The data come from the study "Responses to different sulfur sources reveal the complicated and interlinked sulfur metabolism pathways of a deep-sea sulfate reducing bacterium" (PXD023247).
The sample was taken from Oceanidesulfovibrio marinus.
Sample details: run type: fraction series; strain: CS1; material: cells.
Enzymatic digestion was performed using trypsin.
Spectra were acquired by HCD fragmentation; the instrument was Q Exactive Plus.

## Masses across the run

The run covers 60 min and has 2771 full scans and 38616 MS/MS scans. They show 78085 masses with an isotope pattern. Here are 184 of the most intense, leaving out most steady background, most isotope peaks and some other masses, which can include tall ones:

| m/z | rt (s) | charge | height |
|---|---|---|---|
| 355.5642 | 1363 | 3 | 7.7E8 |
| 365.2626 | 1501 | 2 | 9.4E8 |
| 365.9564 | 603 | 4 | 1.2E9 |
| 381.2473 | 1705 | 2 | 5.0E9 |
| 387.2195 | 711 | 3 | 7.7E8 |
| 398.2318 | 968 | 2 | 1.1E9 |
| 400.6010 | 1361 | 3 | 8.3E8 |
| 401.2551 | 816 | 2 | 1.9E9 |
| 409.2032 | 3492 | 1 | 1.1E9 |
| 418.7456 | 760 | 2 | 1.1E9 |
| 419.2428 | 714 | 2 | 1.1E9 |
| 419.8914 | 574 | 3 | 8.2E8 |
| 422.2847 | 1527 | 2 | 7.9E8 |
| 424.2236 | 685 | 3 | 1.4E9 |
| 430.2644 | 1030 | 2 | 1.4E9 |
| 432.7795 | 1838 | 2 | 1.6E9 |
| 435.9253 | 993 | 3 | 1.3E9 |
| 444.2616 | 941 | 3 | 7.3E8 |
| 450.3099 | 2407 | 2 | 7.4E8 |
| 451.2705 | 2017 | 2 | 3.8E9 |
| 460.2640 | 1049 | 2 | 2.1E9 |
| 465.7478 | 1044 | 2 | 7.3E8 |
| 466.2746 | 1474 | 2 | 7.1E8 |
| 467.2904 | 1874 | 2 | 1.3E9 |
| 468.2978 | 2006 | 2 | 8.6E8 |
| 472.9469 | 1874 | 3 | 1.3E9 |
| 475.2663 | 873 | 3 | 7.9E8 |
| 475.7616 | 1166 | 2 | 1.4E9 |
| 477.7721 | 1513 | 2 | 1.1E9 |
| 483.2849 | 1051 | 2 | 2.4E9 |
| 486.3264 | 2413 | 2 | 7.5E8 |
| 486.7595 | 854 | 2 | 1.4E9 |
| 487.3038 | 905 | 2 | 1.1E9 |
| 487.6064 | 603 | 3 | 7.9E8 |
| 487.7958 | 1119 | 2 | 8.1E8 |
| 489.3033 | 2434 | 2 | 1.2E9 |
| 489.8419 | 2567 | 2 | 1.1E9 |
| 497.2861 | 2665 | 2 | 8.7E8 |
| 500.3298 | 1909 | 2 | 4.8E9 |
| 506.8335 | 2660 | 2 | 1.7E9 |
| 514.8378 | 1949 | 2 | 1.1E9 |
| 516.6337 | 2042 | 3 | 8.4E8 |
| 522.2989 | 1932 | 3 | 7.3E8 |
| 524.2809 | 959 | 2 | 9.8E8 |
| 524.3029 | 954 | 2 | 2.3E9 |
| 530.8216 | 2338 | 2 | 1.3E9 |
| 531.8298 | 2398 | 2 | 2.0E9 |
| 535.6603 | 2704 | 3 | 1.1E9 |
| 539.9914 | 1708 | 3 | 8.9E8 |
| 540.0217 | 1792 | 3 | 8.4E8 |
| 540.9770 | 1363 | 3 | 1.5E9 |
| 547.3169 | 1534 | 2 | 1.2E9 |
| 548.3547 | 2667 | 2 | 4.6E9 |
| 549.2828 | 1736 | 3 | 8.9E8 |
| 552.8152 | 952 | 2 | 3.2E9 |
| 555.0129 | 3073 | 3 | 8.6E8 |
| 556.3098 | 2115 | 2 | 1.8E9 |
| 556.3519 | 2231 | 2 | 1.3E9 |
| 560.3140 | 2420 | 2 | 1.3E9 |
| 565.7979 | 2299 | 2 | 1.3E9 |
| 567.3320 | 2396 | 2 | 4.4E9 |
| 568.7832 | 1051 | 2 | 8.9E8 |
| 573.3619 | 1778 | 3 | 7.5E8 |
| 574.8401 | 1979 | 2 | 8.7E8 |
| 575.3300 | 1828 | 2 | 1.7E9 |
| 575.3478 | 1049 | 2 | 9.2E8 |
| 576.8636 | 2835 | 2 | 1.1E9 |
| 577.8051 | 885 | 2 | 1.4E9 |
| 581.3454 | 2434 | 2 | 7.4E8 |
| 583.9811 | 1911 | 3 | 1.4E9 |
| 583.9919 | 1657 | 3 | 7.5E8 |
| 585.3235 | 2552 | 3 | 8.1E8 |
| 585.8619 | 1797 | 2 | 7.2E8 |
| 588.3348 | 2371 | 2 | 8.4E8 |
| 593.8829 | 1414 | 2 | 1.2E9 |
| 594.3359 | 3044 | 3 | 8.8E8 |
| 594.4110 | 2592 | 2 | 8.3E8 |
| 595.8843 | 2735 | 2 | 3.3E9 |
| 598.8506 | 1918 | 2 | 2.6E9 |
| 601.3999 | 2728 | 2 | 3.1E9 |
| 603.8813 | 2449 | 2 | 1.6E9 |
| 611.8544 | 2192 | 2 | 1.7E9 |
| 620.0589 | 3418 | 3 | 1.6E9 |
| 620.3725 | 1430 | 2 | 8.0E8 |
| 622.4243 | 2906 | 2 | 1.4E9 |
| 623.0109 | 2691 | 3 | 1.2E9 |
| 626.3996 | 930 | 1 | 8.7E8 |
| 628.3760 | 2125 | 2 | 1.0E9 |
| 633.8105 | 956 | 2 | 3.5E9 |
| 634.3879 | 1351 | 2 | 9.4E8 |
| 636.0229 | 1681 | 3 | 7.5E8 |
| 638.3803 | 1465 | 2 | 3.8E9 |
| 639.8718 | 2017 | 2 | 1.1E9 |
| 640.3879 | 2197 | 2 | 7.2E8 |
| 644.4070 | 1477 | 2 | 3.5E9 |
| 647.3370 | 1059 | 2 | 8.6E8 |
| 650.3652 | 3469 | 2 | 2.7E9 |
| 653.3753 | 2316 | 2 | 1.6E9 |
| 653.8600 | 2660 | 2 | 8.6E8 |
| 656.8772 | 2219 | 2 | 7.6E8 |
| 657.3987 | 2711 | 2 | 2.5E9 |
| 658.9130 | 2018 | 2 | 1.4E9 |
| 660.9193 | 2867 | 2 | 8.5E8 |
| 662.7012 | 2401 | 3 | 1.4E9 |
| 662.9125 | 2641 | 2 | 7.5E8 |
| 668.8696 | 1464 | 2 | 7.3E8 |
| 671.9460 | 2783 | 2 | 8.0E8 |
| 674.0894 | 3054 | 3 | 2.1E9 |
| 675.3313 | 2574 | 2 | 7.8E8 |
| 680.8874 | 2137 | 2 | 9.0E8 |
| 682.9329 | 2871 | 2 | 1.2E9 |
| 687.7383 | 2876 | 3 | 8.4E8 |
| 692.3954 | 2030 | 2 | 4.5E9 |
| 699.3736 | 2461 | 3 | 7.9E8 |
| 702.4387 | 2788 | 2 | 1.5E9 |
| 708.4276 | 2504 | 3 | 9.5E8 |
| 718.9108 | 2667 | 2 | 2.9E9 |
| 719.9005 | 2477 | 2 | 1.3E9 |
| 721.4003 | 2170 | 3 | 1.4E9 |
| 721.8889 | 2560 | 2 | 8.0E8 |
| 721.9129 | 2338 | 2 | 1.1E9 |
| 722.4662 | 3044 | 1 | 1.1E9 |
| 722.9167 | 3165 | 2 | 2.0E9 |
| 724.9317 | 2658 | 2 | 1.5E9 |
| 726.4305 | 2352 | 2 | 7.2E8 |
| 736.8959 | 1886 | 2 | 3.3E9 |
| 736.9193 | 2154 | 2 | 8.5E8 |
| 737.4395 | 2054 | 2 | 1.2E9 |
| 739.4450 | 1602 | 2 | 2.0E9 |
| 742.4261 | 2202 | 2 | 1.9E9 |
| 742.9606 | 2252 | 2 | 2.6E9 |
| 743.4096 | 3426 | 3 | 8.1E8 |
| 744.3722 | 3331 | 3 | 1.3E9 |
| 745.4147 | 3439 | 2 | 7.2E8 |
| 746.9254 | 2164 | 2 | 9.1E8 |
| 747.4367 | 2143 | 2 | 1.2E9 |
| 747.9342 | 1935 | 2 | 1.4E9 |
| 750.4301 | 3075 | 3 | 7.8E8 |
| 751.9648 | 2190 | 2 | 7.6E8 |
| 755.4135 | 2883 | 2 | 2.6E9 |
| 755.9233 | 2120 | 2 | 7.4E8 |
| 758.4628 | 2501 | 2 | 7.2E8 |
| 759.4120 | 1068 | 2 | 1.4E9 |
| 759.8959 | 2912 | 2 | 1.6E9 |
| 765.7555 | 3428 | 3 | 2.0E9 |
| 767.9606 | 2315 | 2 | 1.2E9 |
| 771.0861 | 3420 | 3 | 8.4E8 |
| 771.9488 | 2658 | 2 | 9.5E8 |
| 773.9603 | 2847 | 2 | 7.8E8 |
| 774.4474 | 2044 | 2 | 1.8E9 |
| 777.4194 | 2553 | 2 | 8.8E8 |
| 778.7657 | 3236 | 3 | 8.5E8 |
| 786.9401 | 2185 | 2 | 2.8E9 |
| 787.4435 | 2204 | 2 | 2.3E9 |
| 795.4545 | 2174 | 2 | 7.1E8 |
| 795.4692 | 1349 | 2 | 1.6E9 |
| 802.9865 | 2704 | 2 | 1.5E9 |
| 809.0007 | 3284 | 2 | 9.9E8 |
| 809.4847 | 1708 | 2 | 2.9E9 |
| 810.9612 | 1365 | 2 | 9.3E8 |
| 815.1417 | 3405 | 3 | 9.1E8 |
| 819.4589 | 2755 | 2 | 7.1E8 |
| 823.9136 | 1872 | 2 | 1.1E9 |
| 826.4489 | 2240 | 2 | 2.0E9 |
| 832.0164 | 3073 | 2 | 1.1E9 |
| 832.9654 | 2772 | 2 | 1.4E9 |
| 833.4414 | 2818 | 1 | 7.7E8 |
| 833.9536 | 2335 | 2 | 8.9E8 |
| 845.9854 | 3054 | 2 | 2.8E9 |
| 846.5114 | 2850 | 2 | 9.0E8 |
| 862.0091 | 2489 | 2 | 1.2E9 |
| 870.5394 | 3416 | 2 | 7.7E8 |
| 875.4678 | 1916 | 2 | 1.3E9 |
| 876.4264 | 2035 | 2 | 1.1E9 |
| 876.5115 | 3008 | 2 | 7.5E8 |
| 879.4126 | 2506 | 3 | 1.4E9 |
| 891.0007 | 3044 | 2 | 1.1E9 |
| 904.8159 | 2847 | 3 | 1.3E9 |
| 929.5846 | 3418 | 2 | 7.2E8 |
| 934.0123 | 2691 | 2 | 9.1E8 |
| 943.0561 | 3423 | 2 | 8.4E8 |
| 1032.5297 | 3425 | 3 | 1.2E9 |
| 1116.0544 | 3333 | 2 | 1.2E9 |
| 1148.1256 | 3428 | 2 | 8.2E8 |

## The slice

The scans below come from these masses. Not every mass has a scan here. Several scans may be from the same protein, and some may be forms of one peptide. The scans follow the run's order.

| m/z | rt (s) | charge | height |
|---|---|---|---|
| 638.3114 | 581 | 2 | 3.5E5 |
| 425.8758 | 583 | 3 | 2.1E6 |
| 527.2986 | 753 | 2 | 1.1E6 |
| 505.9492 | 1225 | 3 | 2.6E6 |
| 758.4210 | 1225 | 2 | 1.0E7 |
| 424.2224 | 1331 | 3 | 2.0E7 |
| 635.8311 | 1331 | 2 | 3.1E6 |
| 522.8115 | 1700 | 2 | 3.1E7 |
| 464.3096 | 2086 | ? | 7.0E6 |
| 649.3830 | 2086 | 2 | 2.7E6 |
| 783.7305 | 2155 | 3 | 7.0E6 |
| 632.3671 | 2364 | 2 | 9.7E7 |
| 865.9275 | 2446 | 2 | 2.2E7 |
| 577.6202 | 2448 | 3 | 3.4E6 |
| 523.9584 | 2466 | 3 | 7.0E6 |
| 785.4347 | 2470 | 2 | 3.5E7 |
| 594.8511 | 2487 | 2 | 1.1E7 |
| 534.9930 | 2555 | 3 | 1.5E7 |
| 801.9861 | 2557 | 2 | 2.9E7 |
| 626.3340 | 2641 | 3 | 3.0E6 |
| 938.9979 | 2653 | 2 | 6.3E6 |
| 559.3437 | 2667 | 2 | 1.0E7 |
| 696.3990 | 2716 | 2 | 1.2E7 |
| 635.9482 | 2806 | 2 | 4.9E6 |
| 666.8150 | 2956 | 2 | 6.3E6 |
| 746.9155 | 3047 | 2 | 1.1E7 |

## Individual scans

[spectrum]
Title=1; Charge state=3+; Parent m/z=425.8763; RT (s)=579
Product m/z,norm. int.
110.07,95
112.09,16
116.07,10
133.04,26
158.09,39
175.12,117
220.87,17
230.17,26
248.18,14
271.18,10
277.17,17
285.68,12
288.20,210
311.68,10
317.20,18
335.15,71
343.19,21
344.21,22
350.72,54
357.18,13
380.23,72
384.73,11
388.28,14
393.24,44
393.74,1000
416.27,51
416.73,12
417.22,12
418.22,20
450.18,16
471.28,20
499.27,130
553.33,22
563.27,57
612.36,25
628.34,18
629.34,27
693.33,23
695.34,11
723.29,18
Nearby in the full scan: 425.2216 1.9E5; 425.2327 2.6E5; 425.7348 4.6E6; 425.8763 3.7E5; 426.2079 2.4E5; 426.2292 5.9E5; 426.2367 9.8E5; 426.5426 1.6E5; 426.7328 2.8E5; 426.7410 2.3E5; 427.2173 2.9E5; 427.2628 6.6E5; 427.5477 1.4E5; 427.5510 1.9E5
Sequence: [+229.1629]-SVHC[+57.0215]IDC[+57.0215]R [0.99]
Protein: Methyltransferase domain-containing protein (E8L03_13070, A0ABX6NGP2)
Peak assignments:
* 175.12 = y1
* 110.07 = imm(H)
* 335.15 = y2
* 416.27 = b2
* 158.09 = y1-NH3
* 230.17 = tag ion
* 133.04 = imm(C(cam))
* 553.33 = b3
* 317.20 = b1
* 723.29 = y5
* 277.17 = b3^2+
* 112.09 = imm(R-NH3)
* 450.18 = y3
* 388.28 = a2
* 357.18 = b4^2+

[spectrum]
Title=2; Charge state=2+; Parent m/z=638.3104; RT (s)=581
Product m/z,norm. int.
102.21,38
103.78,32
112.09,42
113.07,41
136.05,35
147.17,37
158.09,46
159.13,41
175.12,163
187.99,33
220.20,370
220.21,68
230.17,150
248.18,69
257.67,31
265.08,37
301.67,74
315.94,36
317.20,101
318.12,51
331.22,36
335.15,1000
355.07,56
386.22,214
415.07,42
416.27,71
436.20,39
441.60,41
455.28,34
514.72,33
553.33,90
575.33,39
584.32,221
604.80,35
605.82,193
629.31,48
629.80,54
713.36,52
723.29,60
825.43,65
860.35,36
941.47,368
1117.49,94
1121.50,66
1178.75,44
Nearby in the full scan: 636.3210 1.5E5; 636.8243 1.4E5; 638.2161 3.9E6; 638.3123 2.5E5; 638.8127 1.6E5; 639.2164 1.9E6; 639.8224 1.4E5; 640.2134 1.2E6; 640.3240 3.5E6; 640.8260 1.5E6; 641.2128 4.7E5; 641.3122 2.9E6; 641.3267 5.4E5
The same neutral mass as scan 1, in a different charge state and at about the same time. Recurring here: that scan's b1, b2, b3, y1, y2 and y5.
Sequence: [+229.1629]-SVHC[+57.0215]IDC[+57.0215]R [0.99]
Protein: Methyltransferase domain-containing protein (E8L03_13070, A0ABX6NGP2)
Peak assignments:
* 335.15 = y2
* 941.47 = b6
* 175.12 = y1
* 230.17 = tag ion
* 317.20 = b1
* 553.33 = b3
* 416.27 = b2
* 723.29 = y5
* 629.80 = parent-NH3^2+
* 713.36 = b4
* 318.12 = y2-NH3
* 629.31 = parent-H2O^2+
* 158.09 = y1-NH3
* 112.09 = imm(R-NH3)
* 860.35 = y6

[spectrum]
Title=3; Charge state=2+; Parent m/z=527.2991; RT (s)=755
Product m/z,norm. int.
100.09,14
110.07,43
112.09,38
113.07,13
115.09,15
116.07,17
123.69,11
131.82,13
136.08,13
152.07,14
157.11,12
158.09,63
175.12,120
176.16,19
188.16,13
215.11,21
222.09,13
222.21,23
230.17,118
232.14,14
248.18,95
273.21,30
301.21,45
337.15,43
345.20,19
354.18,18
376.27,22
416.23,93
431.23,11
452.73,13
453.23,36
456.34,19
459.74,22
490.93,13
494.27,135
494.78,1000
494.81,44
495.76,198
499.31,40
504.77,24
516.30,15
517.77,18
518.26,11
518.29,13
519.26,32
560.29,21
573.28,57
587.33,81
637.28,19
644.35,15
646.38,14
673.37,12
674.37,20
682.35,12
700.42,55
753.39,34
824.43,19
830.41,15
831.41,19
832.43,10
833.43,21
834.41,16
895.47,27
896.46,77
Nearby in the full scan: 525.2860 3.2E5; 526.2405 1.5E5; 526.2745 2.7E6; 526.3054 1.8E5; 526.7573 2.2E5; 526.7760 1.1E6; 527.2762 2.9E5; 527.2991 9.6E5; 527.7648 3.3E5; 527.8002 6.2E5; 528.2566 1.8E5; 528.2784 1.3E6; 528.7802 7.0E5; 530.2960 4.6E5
Sequence: [+229.1629]-AATSFTAR [0.90]
Protein: Radical SAM protein (E8L03_11905, A0ABX6NNY3)
Peak assignments:
* 494.27 = y4
* 175.12 = y1
* 230.17 = tag ion
* 158.09 = y1-NH3
* 301.21 = b1
* 112.09 = imm(R-NH3)
* 753.39 = y7
* 273.21 = a1
* 518.29 = parent-H2O^2+
* 682.35 = y6
* 157.11 = y1-H2O

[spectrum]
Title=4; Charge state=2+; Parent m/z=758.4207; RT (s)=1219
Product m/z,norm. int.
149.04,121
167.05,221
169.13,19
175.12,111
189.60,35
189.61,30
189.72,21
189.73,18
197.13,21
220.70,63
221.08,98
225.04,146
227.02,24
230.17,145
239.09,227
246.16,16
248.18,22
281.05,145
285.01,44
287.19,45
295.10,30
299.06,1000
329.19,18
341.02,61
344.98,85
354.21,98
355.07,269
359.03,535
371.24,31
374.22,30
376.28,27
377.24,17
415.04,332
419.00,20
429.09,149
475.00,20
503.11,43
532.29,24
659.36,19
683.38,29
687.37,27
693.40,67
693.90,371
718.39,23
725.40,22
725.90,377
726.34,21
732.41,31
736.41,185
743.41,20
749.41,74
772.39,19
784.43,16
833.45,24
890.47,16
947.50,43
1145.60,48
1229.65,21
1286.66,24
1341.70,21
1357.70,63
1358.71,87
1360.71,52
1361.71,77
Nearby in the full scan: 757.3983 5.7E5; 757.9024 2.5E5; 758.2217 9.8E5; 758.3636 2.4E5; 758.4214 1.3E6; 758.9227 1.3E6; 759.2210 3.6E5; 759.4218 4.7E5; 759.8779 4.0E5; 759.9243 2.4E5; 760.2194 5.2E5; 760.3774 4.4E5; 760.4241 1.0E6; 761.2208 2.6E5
Sequence: [+229.1629]-GSGTSLTGGPTPVR [0.90]
Protein: FAD-binding protein (E8L03_07500, A0ABX6NEQ8)
Peak assignments:
* 230.17 = tag ion
* 175.12 = y1
* 354.21 = y3-NH3
* 749.41 = parent-H2O^2+
* 1145.60 = b11
* 287.19 = b1
* 947.50 = b9
* 732.41 = b6
* 371.24 = y3
* 374.22 = b2
* 683.38 = y7
* 833.45 = b7
* 532.29 = b4
* 1341.70 = b13
* 1229.65 = y13
* 890.47 = b8
* 784.43 = y8

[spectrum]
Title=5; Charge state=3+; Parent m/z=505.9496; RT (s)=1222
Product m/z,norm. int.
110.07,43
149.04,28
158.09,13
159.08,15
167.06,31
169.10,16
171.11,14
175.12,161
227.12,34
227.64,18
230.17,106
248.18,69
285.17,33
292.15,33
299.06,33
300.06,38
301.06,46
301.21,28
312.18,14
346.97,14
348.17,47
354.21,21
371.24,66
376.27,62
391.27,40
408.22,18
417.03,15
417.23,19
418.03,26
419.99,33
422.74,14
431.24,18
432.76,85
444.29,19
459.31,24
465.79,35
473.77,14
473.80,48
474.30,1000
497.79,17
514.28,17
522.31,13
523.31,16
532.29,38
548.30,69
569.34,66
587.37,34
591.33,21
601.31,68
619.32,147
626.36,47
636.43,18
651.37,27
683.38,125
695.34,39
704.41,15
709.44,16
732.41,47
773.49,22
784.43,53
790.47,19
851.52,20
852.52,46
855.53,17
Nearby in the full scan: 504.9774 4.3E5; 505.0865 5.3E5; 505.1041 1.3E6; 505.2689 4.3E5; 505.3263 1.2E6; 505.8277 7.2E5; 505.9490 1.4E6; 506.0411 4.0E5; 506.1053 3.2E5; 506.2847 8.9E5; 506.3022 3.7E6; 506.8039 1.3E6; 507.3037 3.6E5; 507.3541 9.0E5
The same neutral mass as scan 4, at another charge and at about the same time. The peaks in common include scan 4's b4, b6, y1, y3, y7 and y8.
Sequence: [+229.1629]-GSGTSLTGGPTPVR [0.99]
Protein: FAD-binding protein (E8L03_07500, A0ABX6NEQ8)
Peak assignments:
* 175.12 = y1
* 619.32 = b5
* 683.38 = y7
* 230.17 = tag ion
* 601.31 = b5-H2O
* 569.34 = y5
* 371.24 = y3
* 784.43 = y8
* 626.36 = y6
* 732.41 = b6
* 532.29 = b4
* 285.17 = y5^2+
* 354.21 = y3-NH3
* 591.33 = a5
* 227.64 = y4-H2O^2+
* 431.24 = b3
* 514.28 = b4-H2O
* 704.41 = a6
* 158.09 = y1-NH3

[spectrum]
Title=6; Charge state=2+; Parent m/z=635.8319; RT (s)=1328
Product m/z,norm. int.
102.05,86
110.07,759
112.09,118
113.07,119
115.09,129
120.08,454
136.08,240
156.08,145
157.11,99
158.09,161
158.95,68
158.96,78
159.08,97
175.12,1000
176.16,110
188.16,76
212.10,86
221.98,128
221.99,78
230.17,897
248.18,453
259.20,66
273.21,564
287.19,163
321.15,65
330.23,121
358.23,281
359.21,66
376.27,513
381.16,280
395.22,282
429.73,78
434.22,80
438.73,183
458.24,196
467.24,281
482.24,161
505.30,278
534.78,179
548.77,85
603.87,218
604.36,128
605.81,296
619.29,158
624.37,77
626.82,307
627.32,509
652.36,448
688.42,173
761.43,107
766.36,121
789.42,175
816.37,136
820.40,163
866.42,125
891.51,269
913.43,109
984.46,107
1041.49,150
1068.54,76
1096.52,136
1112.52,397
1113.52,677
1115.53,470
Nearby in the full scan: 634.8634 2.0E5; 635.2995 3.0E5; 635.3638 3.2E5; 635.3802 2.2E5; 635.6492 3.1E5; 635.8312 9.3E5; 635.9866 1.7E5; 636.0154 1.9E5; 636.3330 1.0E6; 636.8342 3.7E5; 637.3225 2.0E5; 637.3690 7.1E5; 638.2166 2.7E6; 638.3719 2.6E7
Sequence: [+229.1629]-GAFFHSGYR [0.99]
Protein: Methyltransferase domain-containing protein (E8L03_13070, A0ABX6NGP2)
Peak assignments:
* 175.12 = y1
* 230.17 = tag ion
* 110.07 = imm(H)
* 627.32 = parent-NH3^2+
* 120.08 = imm(F)
* 652.36 = b4
* 626.82 = parent-H2O^2+
* 395.22 = b5^2+
* 467.24 = b7^2+
* 358.23 = b2
* 505.30 = b3
* 136.08 = imm(Y)
* 458.24 = b7-H2O^2+
* 438.73 = b6^2+
* 789.42 = b5
* 287.19 = b1
* 482.24 = y4
* 158.09 = y1-NH3
* 619.29 = y5
* 766.36 = y6
* 330.23 = a2
* 112.09 = imm(R-NH3)
* 913.43 = y7
* 761.43 = a5
* 984.46 = y8
* 157.11 = y1-H2O
* 548.77 = b8^2+
* 429.73 = b6-H2O^2+
* 624.37 = a4
* 259.20 = a1
* 321.15 = y2-NH3

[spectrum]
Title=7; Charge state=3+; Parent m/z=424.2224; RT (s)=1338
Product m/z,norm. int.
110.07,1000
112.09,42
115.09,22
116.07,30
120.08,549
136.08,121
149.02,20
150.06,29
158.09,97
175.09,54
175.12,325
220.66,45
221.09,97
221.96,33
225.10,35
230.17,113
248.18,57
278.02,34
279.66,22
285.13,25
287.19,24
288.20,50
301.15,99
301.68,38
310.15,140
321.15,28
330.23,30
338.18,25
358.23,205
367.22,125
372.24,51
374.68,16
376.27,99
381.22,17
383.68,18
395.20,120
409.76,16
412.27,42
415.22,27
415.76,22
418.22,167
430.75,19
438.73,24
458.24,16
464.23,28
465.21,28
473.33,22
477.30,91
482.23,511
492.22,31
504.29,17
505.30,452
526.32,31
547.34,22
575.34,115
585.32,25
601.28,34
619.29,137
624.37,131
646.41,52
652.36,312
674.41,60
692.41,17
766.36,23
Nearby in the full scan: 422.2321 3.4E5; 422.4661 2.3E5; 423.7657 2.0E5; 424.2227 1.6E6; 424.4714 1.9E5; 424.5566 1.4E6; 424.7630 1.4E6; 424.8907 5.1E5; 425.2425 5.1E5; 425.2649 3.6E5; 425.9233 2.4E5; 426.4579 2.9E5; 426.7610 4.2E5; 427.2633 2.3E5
The same neutral mass as scan 6, at another charge and at about the same time. Recurring here: scan 6's b2, b3, b4, b6^2+, y1, y4, y5 and y6.
Sequence: [+229.1629]-GAFFHSGYR [0.99]
Protein: Methyltransferase domain-containing protein (E8L03_13070, A0ABX6NGP2)
Peak assignments:
* 110.07 = imm(H)
* 120.08 = imm(F)
* 482.23 = y4
* 505.30 = b3
* 175.12 = y1
* 652.36 = b4
* 358.23 = b2
* 418.22 = parent-H2O^3+
* 310.15 = y5^2+
* 619.29 = y5
* 624.37 = a4
* 136.08 = imm(Y)
* 395.20 = y3
* 230.17 = tag ion
* 301.15 = y5-H2O^2+
* 158.09 = y1-NH3
* 221.09 = internal GY
* 477.30 = a3
* 112.09 = imm(R-NH3)
* 225.10 = internal HS
* 601.28 = y5-H2O
* 330.23 = a2
* 465.21 = y4-NH3
* 464.23 = y4-H2O
* 321.15 = y2-NH3
* 285.13 = internal FH
* 338.18 = y2
* 438.73 = b6^2+
* 287.19 = b1
* 766.36 = y6
* 383.68 = y6^2+
* 374.68 = y6-H2O^2+
* 458.24 = b7-H2O^2+

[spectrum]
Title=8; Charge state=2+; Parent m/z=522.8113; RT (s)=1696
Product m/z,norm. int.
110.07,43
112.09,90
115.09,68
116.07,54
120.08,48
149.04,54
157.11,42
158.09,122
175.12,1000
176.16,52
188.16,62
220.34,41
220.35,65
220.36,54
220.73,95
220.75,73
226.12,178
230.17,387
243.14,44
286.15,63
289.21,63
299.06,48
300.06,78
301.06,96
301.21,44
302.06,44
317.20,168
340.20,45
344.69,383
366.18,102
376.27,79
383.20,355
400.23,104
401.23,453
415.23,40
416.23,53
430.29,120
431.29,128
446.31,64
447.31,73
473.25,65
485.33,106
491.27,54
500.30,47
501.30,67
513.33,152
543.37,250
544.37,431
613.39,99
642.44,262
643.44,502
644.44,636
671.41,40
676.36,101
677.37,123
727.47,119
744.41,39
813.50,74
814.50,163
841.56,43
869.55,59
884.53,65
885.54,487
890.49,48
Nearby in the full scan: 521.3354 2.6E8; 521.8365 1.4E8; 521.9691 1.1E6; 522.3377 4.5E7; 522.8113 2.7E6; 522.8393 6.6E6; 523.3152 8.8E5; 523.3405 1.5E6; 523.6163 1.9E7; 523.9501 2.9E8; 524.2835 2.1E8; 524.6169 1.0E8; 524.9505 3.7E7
Sequence: [+229.1629]-AALWQAR [0.35]
Protein: FAD-binding protein (E8L03_07500, A0ABX6NEQ8), if the peptide is right
Peak assignments:
* 175.12 = y1
* 230.17 = tag ion
* 158.09 = y1-NH3
* 485.33 = b3
* 112.09 = imm(R-NH3)
* 301.21 = b1
* 157.11 = y1-H2O
* 671.41 = b4
* 744.41 = y6

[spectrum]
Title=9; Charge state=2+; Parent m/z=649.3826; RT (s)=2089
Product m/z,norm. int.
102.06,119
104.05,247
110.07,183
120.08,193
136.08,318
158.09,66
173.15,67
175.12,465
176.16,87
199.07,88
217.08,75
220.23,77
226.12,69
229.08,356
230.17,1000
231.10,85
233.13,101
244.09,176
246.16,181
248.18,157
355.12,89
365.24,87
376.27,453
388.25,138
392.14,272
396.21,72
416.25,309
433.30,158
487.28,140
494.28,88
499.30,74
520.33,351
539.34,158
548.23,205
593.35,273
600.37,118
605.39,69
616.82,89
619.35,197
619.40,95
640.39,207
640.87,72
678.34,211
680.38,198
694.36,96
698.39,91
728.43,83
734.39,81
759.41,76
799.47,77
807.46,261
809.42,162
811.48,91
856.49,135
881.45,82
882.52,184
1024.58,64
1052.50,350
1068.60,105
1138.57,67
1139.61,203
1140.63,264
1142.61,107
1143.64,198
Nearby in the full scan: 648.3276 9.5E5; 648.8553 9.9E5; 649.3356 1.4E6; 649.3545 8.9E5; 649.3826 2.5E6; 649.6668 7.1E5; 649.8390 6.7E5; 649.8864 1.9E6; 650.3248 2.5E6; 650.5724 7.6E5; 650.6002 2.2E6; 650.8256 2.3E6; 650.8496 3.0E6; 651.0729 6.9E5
Sequence: [+229.1629]-WAIQAGPAVR [0.99]
Protein: Radical SAM protein (E8L03_11905, A0ABX6NNY3)
Peak assignments:
* 230.17 = tag ion
* 175.12 = y1
* 416.25 = b1
* 882.52 = y9
* 487.28 = b2
* 388.25 = a1
* 856.49 = b6
* 600.37 = b3
* 811.48 = y8
* 698.39 = y7
* 728.43 = b4
* 799.47 = b5
* 499.30 = y5
* 640.87 = parent-NH3^2+
* 226.12 = internal AGP
* 158.09 = y1-NH3
* 1024.58 = b8

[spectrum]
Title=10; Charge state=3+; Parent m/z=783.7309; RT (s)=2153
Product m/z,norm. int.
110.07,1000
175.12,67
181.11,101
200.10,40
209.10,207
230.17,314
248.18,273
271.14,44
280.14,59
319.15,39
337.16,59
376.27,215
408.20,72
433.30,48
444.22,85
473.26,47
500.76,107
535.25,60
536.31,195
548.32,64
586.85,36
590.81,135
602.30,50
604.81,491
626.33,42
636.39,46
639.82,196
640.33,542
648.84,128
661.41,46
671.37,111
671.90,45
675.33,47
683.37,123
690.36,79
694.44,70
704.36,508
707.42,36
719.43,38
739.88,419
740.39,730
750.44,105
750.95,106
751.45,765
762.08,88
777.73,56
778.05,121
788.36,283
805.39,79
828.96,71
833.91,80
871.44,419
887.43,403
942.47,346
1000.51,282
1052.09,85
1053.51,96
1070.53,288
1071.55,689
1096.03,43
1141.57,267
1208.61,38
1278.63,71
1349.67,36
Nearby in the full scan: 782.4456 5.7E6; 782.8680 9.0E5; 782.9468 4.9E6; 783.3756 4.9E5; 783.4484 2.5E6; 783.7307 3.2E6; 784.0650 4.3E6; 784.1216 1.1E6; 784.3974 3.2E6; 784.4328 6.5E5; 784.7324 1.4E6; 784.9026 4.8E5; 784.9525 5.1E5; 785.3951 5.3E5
Sequence: [+229.1629]-NEEGEVIAHAQAMGFC[+57.0215]K[+229.1629] [0.99]
Protein: PaaI family thioesterase (E8L03_05145, A0ABX6NEY3)
Peak assignments:
* 110.07 = imm(H)
* 740.39 = y4
* 1071.55 = b8
* 640.33 = b10^2+
* 704.36 = b11^2+
* 604.81 = b9^2+
* 871.44 = y5
* 739.88 = b12^2+
* 887.43 = b6
* 942.47 = y6
* 230.17 = tag ion
* 1070.53 = y7
* 788.36 = b5
* 1000.51 = b7
* 1141.57 = y8
* 376.27 = y1
* 209.10 = internal AH
* 639.82 = y9^2+
* 536.31 = y2
* 683.37 = y3
* 778.05 = parent-NH3^3+
* 181.11 = internal AH-CO
* 1053.51 = y7-NH3
* 833.91 = b14^2+
* 805.39 = b13^2+
* 408.20 = internal AHAQ
* 1278.63 = y9
* 337.16 = internal HAQ
* 280.14 = internal AHA
* 777.73 = parent-H2O^3+
* 602.30 = b3
* 473.26 = b2
* 675.33 = y10^2+
* 271.14 = internal AQA
* 200.10 = internal AQ
* 1208.61 = b9
* 1349.67 = y10

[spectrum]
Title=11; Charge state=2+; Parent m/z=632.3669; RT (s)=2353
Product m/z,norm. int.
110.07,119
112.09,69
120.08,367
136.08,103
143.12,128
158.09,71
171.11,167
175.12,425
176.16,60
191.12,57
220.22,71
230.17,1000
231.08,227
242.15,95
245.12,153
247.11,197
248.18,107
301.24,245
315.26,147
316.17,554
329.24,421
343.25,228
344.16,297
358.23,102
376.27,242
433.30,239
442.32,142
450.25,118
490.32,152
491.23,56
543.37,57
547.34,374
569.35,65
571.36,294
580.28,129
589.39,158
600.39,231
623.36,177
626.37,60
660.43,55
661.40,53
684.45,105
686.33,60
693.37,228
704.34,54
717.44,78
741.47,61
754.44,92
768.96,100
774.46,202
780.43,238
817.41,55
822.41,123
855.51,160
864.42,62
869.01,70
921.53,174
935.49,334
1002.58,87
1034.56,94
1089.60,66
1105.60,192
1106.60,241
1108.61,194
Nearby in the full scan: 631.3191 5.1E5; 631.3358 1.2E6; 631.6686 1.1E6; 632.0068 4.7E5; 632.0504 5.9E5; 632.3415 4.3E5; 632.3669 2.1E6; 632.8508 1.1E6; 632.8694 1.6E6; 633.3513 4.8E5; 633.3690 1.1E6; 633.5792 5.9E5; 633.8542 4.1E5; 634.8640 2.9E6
Sequence: [+229.1629]-VLEIGGGFSR [0.99]
Protein: Methyltransferase domain-containing protein (E8L03_13070, A0ABX6NGP2)
Peak assignments:
* 230.17 = tag ion
* 175.12 = y1
* 329.24 = b1
* 120.08 = imm(F)
* 935.49 = y9
* 571.36 = b3
* 301.24 = a1
* 693.37 = y7
* 623.36 = parent-H2O^2+
* 855.51 = b7
* 245.12 = y2-NH3
* 442.32 = b2
* 580.28 = y6
* 822.41 = y8
* 684.45 = b4
* 1002.58 = b8
* 158.09 = y1-NH3
* 112.09 = imm(R-NH3)
* 1089.60 = b9
* 741.47 = b5
* 543.37 = a3

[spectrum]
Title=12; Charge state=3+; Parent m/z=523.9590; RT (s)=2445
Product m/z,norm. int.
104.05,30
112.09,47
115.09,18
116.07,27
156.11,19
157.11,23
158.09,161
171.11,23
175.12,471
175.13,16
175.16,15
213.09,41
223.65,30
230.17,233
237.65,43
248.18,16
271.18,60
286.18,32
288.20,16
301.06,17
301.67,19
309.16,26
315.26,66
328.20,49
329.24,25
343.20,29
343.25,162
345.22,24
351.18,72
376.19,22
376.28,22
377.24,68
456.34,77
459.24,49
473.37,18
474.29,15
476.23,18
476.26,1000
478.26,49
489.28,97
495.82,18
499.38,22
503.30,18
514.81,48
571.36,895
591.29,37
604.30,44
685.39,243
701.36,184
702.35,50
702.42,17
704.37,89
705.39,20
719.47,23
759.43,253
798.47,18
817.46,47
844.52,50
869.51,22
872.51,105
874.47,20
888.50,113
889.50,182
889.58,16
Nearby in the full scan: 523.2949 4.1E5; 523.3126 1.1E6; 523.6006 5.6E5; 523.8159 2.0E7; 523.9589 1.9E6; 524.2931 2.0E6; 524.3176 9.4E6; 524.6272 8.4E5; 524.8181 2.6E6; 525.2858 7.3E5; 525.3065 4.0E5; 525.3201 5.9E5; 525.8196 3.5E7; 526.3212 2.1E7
Sequence: [+229.1629]-FPPNLAPDISNR [0.99]
Protein: Methyltransferase domain-containing protein (E8L03_13070, A0ABX6NGP2)
Peak assignments:
* 175.12 = y1
* 685.39 = b4
* 230.17 = tag ion
* 701.36 = y6
* 158.09 = y1-NH3
* 489.28 = y4
* 351.18 = y6^2+
* 377.24 = b1
* 112.09 = imm(R-NH3)
* 604.30 = y5
* 309.16 = internal PPN
* 157.11 = y1-H2O
* 869.51 = b6
* 376.19 = y3
* 798.47 = b5
* 474.29 = b2
Another precursor seems to contribute: [+229.1629]-LIDMGLR, 2+, precursor 523.82. Ions: y2 288.20, y3 345.22, b2 456.34, y4 476.26, b3 571.36, y5 591.29, y6 704.37, b5 759.43, b6 872.51

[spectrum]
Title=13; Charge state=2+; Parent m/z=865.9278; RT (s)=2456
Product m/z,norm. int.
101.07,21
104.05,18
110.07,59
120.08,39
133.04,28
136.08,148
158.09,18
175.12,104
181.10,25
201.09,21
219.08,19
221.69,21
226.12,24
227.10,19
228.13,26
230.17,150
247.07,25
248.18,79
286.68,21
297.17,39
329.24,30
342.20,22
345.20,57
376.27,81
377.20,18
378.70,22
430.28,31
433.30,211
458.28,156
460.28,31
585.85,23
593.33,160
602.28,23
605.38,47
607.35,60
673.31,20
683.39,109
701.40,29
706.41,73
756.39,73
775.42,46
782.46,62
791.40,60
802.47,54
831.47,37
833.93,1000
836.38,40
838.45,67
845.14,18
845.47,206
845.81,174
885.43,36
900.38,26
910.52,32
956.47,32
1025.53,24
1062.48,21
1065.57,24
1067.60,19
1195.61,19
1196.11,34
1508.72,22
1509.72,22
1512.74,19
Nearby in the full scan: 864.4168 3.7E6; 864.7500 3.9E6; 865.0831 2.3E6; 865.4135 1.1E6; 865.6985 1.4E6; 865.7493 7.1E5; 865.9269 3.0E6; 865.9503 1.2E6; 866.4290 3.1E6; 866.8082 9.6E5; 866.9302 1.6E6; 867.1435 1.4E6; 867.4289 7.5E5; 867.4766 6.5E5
Sequence: [+229.1629]-M[+15.9949]C[+57.0215]EAYPEFLAVR [0.90]
Protein: Methyltransferase domain-containing protein (E8L03_13070, A0ABX6NGP2)
Peak assignments:
* 833.93 = parent-CH4SO^2+
* 230.17 = tag ion
* 136.08 = imm(Y)
* 175.12 = y1
* 605.38 = y5
* 836.38 = b5-CH4SO
* 120.08 = imm(F)
* 831.47 = y7
* 133.04 = imm(C(cam))
* 900.38 = b5
* 1065.57 = y9
* 602.28 = b3-CH4SO
* 1062.48 = b7-CH4SO
* 673.31 = b4-CH4SO
* 158.09 = y1-NH3
* 377.20 = b1
* 104.05 = imm(M)

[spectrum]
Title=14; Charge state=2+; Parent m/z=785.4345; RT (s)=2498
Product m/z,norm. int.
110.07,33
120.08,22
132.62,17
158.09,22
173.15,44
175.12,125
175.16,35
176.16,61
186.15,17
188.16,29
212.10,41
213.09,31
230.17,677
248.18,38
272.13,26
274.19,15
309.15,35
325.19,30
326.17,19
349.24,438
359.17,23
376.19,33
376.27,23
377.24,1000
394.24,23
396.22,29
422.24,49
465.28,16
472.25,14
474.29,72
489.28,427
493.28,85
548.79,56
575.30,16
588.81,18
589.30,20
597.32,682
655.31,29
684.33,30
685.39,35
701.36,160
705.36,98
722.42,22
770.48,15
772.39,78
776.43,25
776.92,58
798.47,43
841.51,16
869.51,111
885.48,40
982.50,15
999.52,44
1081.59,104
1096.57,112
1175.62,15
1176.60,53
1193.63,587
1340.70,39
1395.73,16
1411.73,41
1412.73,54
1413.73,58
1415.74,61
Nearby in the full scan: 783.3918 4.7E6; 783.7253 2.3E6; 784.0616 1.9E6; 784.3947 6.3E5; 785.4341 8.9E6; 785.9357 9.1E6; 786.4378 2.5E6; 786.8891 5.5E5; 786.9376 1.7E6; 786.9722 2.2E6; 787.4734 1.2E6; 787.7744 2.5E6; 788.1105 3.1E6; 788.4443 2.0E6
The same neutral mass as scan 12, in a different charge state. Recurring here: that scan's b2, b4, b5, b6, y1, y3, y4 and y6.
Sequence: [+229.1629]-FPPNLAPDISNR [0.99]
Protein: Methyltransferase domain-containing protein (E8L03_13070, A0ABX6NGP2)
Peak assignments:
* 377.24 = b1
* 597.32 = y11^2+
* 230.17 = tag ion
* 1193.63 = y11
* 349.24 = a1
* 489.28 = y4
* 701.36 = y6
* 175.12 = y1
* 1096.57 = y10
* 869.51 = b6
* 1081.59 = b8
* 493.28 = internal PPNLA
* 772.39 = y7
* 474.29 = b2
* 776.92 = parent-NH3^2+
* 548.79 = y10^2+
* 1176.60 = y11-NH3
* 422.24 = internal PPNL
* 999.52 = y9
* 798.47 = b5
* 212.10 = internal PN
* 885.48 = y8
* 309.15 = internal PPN
* 685.39 = b4
* 376.19 = y3
* 213.09 = internal PD
* 325.19 = internal PNL
* 684.33 = y6-NH3
* 396.22 = internal PNLA
* 272.13 = y2-NH3
* 776.43 = parent-H2O^2+
* 359.17 = y3-NH3
* 158.09 = y1-NH3
* 120.08 = imm(F)
* 589.30 = y11-NH3^2+ iso1
* 326.17 = internal PDI
* 588.81 = y11-NH3^2+
* 841.51 = a6
* 1175.62 = y11-H2O
* 770.48 = a5
* 982.50 = y9-NH3
* 472.25 = y4-NH3

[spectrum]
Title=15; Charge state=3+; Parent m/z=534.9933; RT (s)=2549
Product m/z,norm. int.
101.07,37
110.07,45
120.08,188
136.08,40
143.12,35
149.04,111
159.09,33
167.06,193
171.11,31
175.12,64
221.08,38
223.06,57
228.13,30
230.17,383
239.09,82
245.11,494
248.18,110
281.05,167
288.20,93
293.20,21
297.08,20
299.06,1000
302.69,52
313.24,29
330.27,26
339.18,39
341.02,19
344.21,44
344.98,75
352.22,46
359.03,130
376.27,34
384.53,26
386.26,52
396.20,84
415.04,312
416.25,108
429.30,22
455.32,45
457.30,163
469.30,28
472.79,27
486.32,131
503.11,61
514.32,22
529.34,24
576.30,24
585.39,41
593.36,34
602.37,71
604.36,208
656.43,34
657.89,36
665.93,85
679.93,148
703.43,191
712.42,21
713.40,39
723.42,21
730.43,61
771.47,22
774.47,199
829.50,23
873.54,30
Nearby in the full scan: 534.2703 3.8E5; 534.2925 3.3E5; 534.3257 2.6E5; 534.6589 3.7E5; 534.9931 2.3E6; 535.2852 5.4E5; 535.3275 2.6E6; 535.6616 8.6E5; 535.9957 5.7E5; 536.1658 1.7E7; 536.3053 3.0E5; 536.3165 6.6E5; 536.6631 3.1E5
Sequence: [+229.1629]-NIFVAVQK[+229.1629]PE [0.99]
Protein: Methyltransferase domain-containing protein (E8L03_13070, A0ABX6NGP2)
Peak assignments:
* 245.11 = y2
* 230.17 = tag ion
* 604.36 = b3
* 774.47 = b5
* 703.43 = b4
* 120.08 = imm(F)
* 457.30 = b2
* 679.93 = b8^2+
* 602.37 = y3
* 730.43 = y4
* 344.21 = b1
* 585.39 = internal VQK[+229.1629]
* 713.40 = y4-NH3
* 101.07 = imm(Q)
* 656.43 = internal AVQK[+229.1629]
* 873.54 = b6
* 829.50 = y5
* 429.30 = a2
* 712.42 = y4-H2O

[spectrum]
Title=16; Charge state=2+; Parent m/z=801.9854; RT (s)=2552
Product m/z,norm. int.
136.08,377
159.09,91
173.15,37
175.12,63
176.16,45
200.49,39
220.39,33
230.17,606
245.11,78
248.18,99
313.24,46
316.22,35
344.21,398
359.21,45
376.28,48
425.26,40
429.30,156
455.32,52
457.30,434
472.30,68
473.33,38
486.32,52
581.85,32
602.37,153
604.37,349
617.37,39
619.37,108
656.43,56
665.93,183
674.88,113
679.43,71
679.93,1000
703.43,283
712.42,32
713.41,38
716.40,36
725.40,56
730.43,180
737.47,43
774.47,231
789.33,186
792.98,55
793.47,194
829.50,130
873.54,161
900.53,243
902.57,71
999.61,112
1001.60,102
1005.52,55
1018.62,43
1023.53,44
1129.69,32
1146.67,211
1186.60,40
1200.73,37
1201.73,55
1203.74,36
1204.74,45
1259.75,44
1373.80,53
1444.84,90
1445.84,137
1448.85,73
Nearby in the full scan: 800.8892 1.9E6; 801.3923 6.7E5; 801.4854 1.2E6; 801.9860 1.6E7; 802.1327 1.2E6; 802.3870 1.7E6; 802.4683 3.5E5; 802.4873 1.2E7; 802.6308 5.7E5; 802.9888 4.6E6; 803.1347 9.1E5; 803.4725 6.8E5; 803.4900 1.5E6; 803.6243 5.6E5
Same neutral mass as scan 15, in a different charge state and at about the same time. Recurring here: that scan's b4, b5, b6, b8^2+, y2, y3, y4 and y5.
Sequence: [+229.1629]-NIFVAVQK[+229.1629]PE [0.99]
Protein: Methyltransferase domain-containing protein (E8L03_13070, A0ABX6NGP2)
Peak assignments:
* 679.93 = b8^2+
* 230.17 = tag ion
* 457.30 = b2
* 344.21 = b1
* 604.37 = b3
* 703.43 = b4
* 900.53 = y6
* 774.47 = b5
* 1146.67 = y8
* 793.47 = parent-NH3^2+
* 730.43 = y4
* 873.54 = b6
* 429.30 = a2
* 602.37 = y3
* 829.50 = y5
* 999.61 = y7
* 1001.60 = b7
* 245.11 = y2
* 656.43 = internal AVQK[+229.1629]
* 792.98 = parent-H2O^2+
* 455.32 = internal K[+229.1629]P
* 486.32 = internal QK[+229.1629]
* 1259.75 = y9
* 713.41 = y4-NH3
* 316.22 = a1
* 712.42 = y4-H2O

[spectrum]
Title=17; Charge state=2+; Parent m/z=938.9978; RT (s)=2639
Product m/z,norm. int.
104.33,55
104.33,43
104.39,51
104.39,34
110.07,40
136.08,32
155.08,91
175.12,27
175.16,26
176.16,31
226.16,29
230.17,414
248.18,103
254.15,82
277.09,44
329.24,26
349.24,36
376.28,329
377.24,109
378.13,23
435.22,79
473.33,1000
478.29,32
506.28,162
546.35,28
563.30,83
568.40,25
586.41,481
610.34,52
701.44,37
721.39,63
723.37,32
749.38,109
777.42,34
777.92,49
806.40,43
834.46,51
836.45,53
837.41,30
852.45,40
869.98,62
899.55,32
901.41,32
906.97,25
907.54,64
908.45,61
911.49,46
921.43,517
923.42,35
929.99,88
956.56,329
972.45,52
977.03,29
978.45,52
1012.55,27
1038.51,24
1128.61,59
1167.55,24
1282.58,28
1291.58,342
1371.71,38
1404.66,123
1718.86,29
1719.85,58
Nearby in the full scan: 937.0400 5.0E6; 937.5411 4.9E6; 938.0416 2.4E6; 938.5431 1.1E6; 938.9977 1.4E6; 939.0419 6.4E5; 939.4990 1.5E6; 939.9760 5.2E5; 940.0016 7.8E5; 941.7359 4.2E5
Sequence: [+229.1629]-FEGWGN[+0.9840]GPTDIPK[+229.1629] [0.99]
Protein: Methyltransferase domain-containing protein (E8L03_13070, A0ABX6NGP2)
Peak assignments:
* 473.33 = y2
* 921.43 = b6
* 586.41 = y3
* 230.17 = tag ion
* 1291.58 = b10
* 956.56 = y7
* 376.28 = y1
* 506.28 = b2
* 1404.66 = b11
* 377.24 = b1
* 749.38 = b4
* 155.08 = internal GP
* 929.99 = parent-H2O^2+
* 563.30 = b3
* 721.39 = a4
* 1128.61 = y9
* 978.45 = b7
* 806.40 = b5
* 1371.71 = y11
* 701.44 = y4
* 349.24 = a1
* 478.29 = a2
* 568.40 = y3-H2O

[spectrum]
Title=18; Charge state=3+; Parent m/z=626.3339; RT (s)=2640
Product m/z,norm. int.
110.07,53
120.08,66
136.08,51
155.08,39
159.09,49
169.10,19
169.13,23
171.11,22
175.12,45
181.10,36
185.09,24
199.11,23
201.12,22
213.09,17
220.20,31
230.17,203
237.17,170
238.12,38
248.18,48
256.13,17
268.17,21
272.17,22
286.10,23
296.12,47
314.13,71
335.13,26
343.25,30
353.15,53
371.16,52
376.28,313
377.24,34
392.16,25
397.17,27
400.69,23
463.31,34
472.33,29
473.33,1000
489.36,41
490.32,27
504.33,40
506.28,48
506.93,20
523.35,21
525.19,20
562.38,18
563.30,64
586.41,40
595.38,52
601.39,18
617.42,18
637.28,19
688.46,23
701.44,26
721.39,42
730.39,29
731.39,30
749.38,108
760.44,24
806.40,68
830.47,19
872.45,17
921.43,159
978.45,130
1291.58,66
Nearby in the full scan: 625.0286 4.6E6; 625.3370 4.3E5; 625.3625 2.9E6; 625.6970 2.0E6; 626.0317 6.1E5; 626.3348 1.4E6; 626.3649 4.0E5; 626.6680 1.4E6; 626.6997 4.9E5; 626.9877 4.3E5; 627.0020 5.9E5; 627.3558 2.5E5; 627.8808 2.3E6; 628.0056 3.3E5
Same neutral mass as scan 17, in a different charge state and at about the same time. The peaks in common include that scan's b5, b6, b7, b10, y1, y2, y3 and y4.
Sequence: [+229.1629]-FEGWGN[+0.9840]GPTDIPK[+229.1629] [0.99]
Protein: Methyltransferase domain-containing protein (E8L03_13070, A0ABX6NGP2)
Peak assignments:
* 473.33 = y2
* 376.28 = y1
* 230.17 = tag ion
* 237.17 = y2^2+
* 921.43 = b6
* 978.45 = b7
* 749.38 = b4
* 314.13 = internal PTD
* 806.40 = b5
* 1291.58 = b10
* 120.08 = imm(F)
* 563.30 = b3
* 371.16 = internal N[+0.9840]GPT
* 159.09 = imm(W)
* 506.28 = b2
* 296.12 = internal PTD-H2O
* 721.39 = a4
* 586.41 = y3
* 155.08 = internal GP
* 238.12 = internal GPT-H2O
* 181.10 = internal PT-H2O
* 377.24 = b1
* 701.44 = y4
* 199.11 = internal PT
* 171.11 = internal PT-CO
* 256.13 = internal GPT

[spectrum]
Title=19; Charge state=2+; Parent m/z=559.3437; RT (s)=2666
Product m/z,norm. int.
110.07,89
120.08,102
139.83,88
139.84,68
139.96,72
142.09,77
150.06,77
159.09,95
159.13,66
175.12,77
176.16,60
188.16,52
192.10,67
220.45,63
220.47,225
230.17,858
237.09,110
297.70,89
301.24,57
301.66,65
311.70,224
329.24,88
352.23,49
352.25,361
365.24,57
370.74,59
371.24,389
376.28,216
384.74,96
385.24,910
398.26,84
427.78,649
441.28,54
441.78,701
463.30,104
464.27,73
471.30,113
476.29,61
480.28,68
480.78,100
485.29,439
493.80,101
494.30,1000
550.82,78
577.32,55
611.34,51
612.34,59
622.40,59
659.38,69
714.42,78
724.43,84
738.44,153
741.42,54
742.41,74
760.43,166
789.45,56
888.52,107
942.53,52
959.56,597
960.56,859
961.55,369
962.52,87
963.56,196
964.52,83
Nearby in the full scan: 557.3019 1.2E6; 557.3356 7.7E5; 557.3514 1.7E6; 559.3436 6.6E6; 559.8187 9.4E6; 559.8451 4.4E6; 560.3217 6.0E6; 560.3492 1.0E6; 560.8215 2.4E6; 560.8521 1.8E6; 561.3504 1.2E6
Sequence: unidentified

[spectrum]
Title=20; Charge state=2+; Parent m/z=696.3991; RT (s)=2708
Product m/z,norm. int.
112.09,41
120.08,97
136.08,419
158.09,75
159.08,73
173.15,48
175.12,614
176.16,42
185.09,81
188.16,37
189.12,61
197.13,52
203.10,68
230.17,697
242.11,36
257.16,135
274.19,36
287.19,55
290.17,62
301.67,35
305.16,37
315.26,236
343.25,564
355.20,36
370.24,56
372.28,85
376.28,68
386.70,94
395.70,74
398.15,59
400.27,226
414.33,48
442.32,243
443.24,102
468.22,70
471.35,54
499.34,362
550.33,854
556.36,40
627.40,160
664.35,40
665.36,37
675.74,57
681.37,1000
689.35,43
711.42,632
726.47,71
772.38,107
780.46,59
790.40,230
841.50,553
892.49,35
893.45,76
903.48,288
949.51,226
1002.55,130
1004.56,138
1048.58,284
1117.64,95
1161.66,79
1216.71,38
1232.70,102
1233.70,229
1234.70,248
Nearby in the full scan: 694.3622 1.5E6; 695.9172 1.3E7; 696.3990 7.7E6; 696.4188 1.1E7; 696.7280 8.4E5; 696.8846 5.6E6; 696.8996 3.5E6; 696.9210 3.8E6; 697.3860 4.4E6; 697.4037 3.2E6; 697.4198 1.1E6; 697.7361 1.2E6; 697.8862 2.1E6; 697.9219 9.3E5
Sequence: [+229.1629]-GLVPDPVYFR [0.98]
Protein: Phosphopantetheine adenylyltransferase (coaD, A0A6P1ZIC6)
Peak assignments:
* 681.37 = y5
* 230.17 = tag ion
* 711.42 = b5
* 175.12 = y1
* 136.08 = imm(Y)
* 499.34 = b3
* 400.27 = b2
* 120.08 = imm(F)
* 372.28 = a2
* 893.45 = y7
* 158.09 = y1-NH3
* 468.22 = y3-NH3
* 287.19 = b1
* 471.35 = a3
* 112.09 = imm(R-NH3)
* 664.35 = y5-NH3
* 305.16 = y2-NH3
Another precursor seems to contribute: [+229.1629]-LVGGAVDYLVR, 2+, precursor 695.92. Ions: y2 274.19, b2 442.32, y4 550.33, b4 556.36, b5 627.40, y5 665.36, b6 726.47, b7 841.50, y8 892.49, y9 949.51, b8 1004.56, y10 1048.58, b9 1117.64, b10 1216.71

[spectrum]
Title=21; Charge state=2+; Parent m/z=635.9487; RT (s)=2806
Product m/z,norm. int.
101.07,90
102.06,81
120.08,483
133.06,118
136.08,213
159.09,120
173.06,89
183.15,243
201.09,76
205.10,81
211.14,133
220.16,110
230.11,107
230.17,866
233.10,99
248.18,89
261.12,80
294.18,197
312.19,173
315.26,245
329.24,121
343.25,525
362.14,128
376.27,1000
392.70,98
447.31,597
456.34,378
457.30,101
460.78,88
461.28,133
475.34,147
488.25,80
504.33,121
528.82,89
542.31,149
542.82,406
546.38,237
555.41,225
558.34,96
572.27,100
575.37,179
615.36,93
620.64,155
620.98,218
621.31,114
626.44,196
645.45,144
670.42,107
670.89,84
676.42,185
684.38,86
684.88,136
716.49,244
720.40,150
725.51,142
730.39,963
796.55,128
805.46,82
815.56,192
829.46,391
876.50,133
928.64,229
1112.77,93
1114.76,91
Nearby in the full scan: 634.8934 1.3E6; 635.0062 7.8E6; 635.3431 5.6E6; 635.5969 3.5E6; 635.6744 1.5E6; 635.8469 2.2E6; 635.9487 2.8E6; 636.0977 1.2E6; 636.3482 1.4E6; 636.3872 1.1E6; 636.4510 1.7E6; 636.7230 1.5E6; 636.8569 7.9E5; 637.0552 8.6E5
Sequence: [+229.1629]-IIVAVAVK[+229.1629] [0.99]
Protein: Phosphopantetheine adenylyltransferase (coaD, A0A6P1ZIC6)
Peak assignments:
* 376.27 = y1
* 230.17 = tag ion
* 343.25 = b1
* 456.34 = b2
* 315.26 = a1
* 716.49 = y5
* 546.38 = y3
* 928.64 = y7
* 555.41 = b3
* 626.44 = b4
* 815.56 = y6
* 475.34 = y2
* 645.45 = y4
* 725.51 = b5
* 796.55 = b6

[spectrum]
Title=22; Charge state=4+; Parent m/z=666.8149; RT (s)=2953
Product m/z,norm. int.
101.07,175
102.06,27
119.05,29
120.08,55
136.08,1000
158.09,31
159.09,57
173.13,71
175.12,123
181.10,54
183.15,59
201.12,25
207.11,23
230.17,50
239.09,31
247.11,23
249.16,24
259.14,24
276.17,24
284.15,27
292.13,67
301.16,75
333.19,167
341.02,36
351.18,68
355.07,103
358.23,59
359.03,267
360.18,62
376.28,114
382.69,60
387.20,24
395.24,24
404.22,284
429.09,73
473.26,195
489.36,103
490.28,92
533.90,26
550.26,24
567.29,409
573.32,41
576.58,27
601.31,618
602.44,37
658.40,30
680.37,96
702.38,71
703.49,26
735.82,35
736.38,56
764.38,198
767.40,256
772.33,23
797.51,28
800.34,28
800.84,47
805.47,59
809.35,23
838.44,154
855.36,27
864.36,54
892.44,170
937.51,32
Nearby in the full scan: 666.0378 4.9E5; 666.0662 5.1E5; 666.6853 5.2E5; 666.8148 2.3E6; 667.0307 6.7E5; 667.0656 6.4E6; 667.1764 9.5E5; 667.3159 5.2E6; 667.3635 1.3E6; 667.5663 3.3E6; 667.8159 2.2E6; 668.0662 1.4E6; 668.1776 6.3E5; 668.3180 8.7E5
Sequence: no peptide assigned

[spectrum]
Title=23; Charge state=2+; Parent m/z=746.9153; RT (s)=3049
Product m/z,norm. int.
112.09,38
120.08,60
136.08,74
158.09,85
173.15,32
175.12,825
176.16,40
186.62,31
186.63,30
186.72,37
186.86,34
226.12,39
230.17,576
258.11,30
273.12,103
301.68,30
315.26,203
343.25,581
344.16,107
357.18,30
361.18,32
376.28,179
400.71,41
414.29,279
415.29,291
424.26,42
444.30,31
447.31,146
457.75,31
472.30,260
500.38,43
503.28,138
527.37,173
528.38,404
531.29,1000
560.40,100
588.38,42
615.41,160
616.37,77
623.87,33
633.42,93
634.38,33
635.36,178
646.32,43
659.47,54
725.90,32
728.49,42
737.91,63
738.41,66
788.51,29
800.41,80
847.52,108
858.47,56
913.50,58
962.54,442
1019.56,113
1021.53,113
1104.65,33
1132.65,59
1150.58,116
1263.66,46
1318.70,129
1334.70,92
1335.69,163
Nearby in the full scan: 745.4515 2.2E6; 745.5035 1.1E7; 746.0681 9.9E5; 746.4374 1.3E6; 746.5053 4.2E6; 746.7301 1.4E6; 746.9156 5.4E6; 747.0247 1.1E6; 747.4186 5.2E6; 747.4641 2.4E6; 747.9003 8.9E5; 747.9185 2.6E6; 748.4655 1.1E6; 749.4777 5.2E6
Sequence: [+229.1629]-LEYLVDGLADR [0.99]
Protein: Exodeoxyribonuclease 7 large subunit (xseA, A0A6P1ZFF6)
Peak assignments:
* 531.29 = y5
* 175.12 = y1
* 343.25 = b1
* 230.17 = tag ion
* 962.54 = b6
* 472.30 = b2
* 315.26 = a1
* 635.36 = b3
* 1318.70 = b10
* 1150.58 = y10
* 1019.56 = b7
* 1021.53 = y9
* 847.52 = b5
* 344.16 = y3-NH3
* 273.12 = y2-NH3
* 158.09 = y1-NH3
* 136.08 = imm(Y)
* 738.41 = parent-H2O^2+ iso1
* 737.91 = parent-H2O^2+
* 1132.65 = b8
* 858.47 = y8
* 646.32 = y6
* 112.09 = imm(R-NH3)
* 1104.65 = a8
* 361.18 = y3
* 444.30 = a2
* 357.18 = internal DGLA

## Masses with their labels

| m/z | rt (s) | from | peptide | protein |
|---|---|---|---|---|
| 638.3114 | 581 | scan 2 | [+229.1629]-SVHC[+57.0215]IDC[+57.0215]R | Methyltransferase domain-containing protein (A0ABX6NGP2) |
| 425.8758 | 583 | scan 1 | [+229.1629]-SVHC[+57.0215]IDC[+57.0215]R | Methyltransferase domain-containing protein (A0ABX6NGP2) |
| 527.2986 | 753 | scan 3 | [+229.1629]-AATSFTAR | Radical SAM protein (A0ABX6NNY3) |
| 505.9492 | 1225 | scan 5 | [+229.1629]-GSGTSLTGGPTPVR | FAD-binding protein (A0ABX6NEQ8) |
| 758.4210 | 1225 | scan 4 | [+229.1629]-GSGTSLTGGPTPVR | FAD-binding protein (A0ABX6NEQ8) |
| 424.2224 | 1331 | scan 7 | [+229.1629]-GAFFHSGYR | Methyltransferase domain-containing protein (A0ABX6NGP2) |
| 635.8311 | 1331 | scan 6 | [+229.1629]-GAFFHSGYR | Methyltransferase domain-containing protein (A0ABX6NGP2) |
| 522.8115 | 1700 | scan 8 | [+229.1629]-AALWQAR (only a guess) | FAD-binding protein (A0ABX6NEQ8), if the peptide is right |
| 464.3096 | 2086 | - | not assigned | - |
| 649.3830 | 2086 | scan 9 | [+229.1629]-WAIQAGPAVR | Radical SAM protein (A0ABX6NNY3) |
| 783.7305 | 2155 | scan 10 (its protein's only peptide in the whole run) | [+229.1629]-NEEGEVIAHAQAMGFC[+57.0215]K[+229.1629] | PaaI family thioesterase (A0ABX6NEY3) (rests on one peptide) |
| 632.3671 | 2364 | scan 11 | [+229.1629]-VLEIGGGFSR | Methyltransferase domain-containing protein (A0ABX6NGP2) |
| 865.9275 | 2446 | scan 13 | [+229.1629]-M[+15.9949]C[+57.0215]EAYPEFLAVR | Methyltransferase domain-containing protein (A0ABX6NGP2) |
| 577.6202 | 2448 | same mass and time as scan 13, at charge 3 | [+229.1629]-M[+15.9949]C[+57.0215]EAYPEFLAVR | Methyltransferase domain-containing protein (A0ABX6NGP2) |
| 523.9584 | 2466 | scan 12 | [+229.1629]-FPPNLAPDISNR | Methyltransferase domain-containing protein (A0ABX6NGP2) |
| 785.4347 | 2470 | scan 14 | [+229.1629]-FPPNLAPDISNR | Methyltransferase domain-containing protein (A0ABX6NGP2) |
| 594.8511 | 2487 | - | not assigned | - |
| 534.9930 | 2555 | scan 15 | [+229.1629]-NIFVAVQK[+229.1629]PE | Methyltransferase domain-containing protein (A0ABX6NGP2) |
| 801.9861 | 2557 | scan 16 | [+229.1629]-NIFVAVQK[+229.1629]PE | Methyltransferase domain-containing protein (A0ABX6NGP2) |
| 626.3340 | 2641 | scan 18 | [+229.1629]-FEGWGN[+0.9840]GPTDIPK[+229.1629] | Methyltransferase domain-containing protein (A0ABX6NGP2) |
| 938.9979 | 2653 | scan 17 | [+229.1629]-FEGWGN[+0.9840]GPTDIPK[+229.1629] | Methyltransferase domain-containing protein (A0ABX6NGP2) |
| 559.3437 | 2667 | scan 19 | not assigned | - |
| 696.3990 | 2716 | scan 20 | [+229.1629]-GLVPDPVYFR | coaD |
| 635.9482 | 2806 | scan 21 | [+229.1629]-IIVAVAVK[+229.1629] | coaD |
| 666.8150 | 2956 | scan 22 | not assigned | - |
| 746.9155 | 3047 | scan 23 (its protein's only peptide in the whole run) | [+229.1629]-LEYLVDGLADR | xseA (rests on one peptide) |

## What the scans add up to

- Scans 1, 2, 6, 7, 11, 12, 13, 14, 15, 16, 17 and 18: 7 peptides of Methyltransferase domain-containing protein (E8L03_13070, A0ABX6NGP2). These scans cover residues 8-16, 29-40, 78-87, 104-116, 175-194 and 249-258 of its 258 residues.
- Scans 3 and 9: 2 peptides of Radical SAM protein (E8L03_11905, A0ABX6NNY3). These scans cover residues 273-282 and 376-383 of its 471 residues.
- Scans 20 and 21: 2 peptides of Phosphopantetheine adenylyltransferase (coaD, A0A6P1ZIC6). These scans cover residues 35-42 and 147-156 of its 172 residues.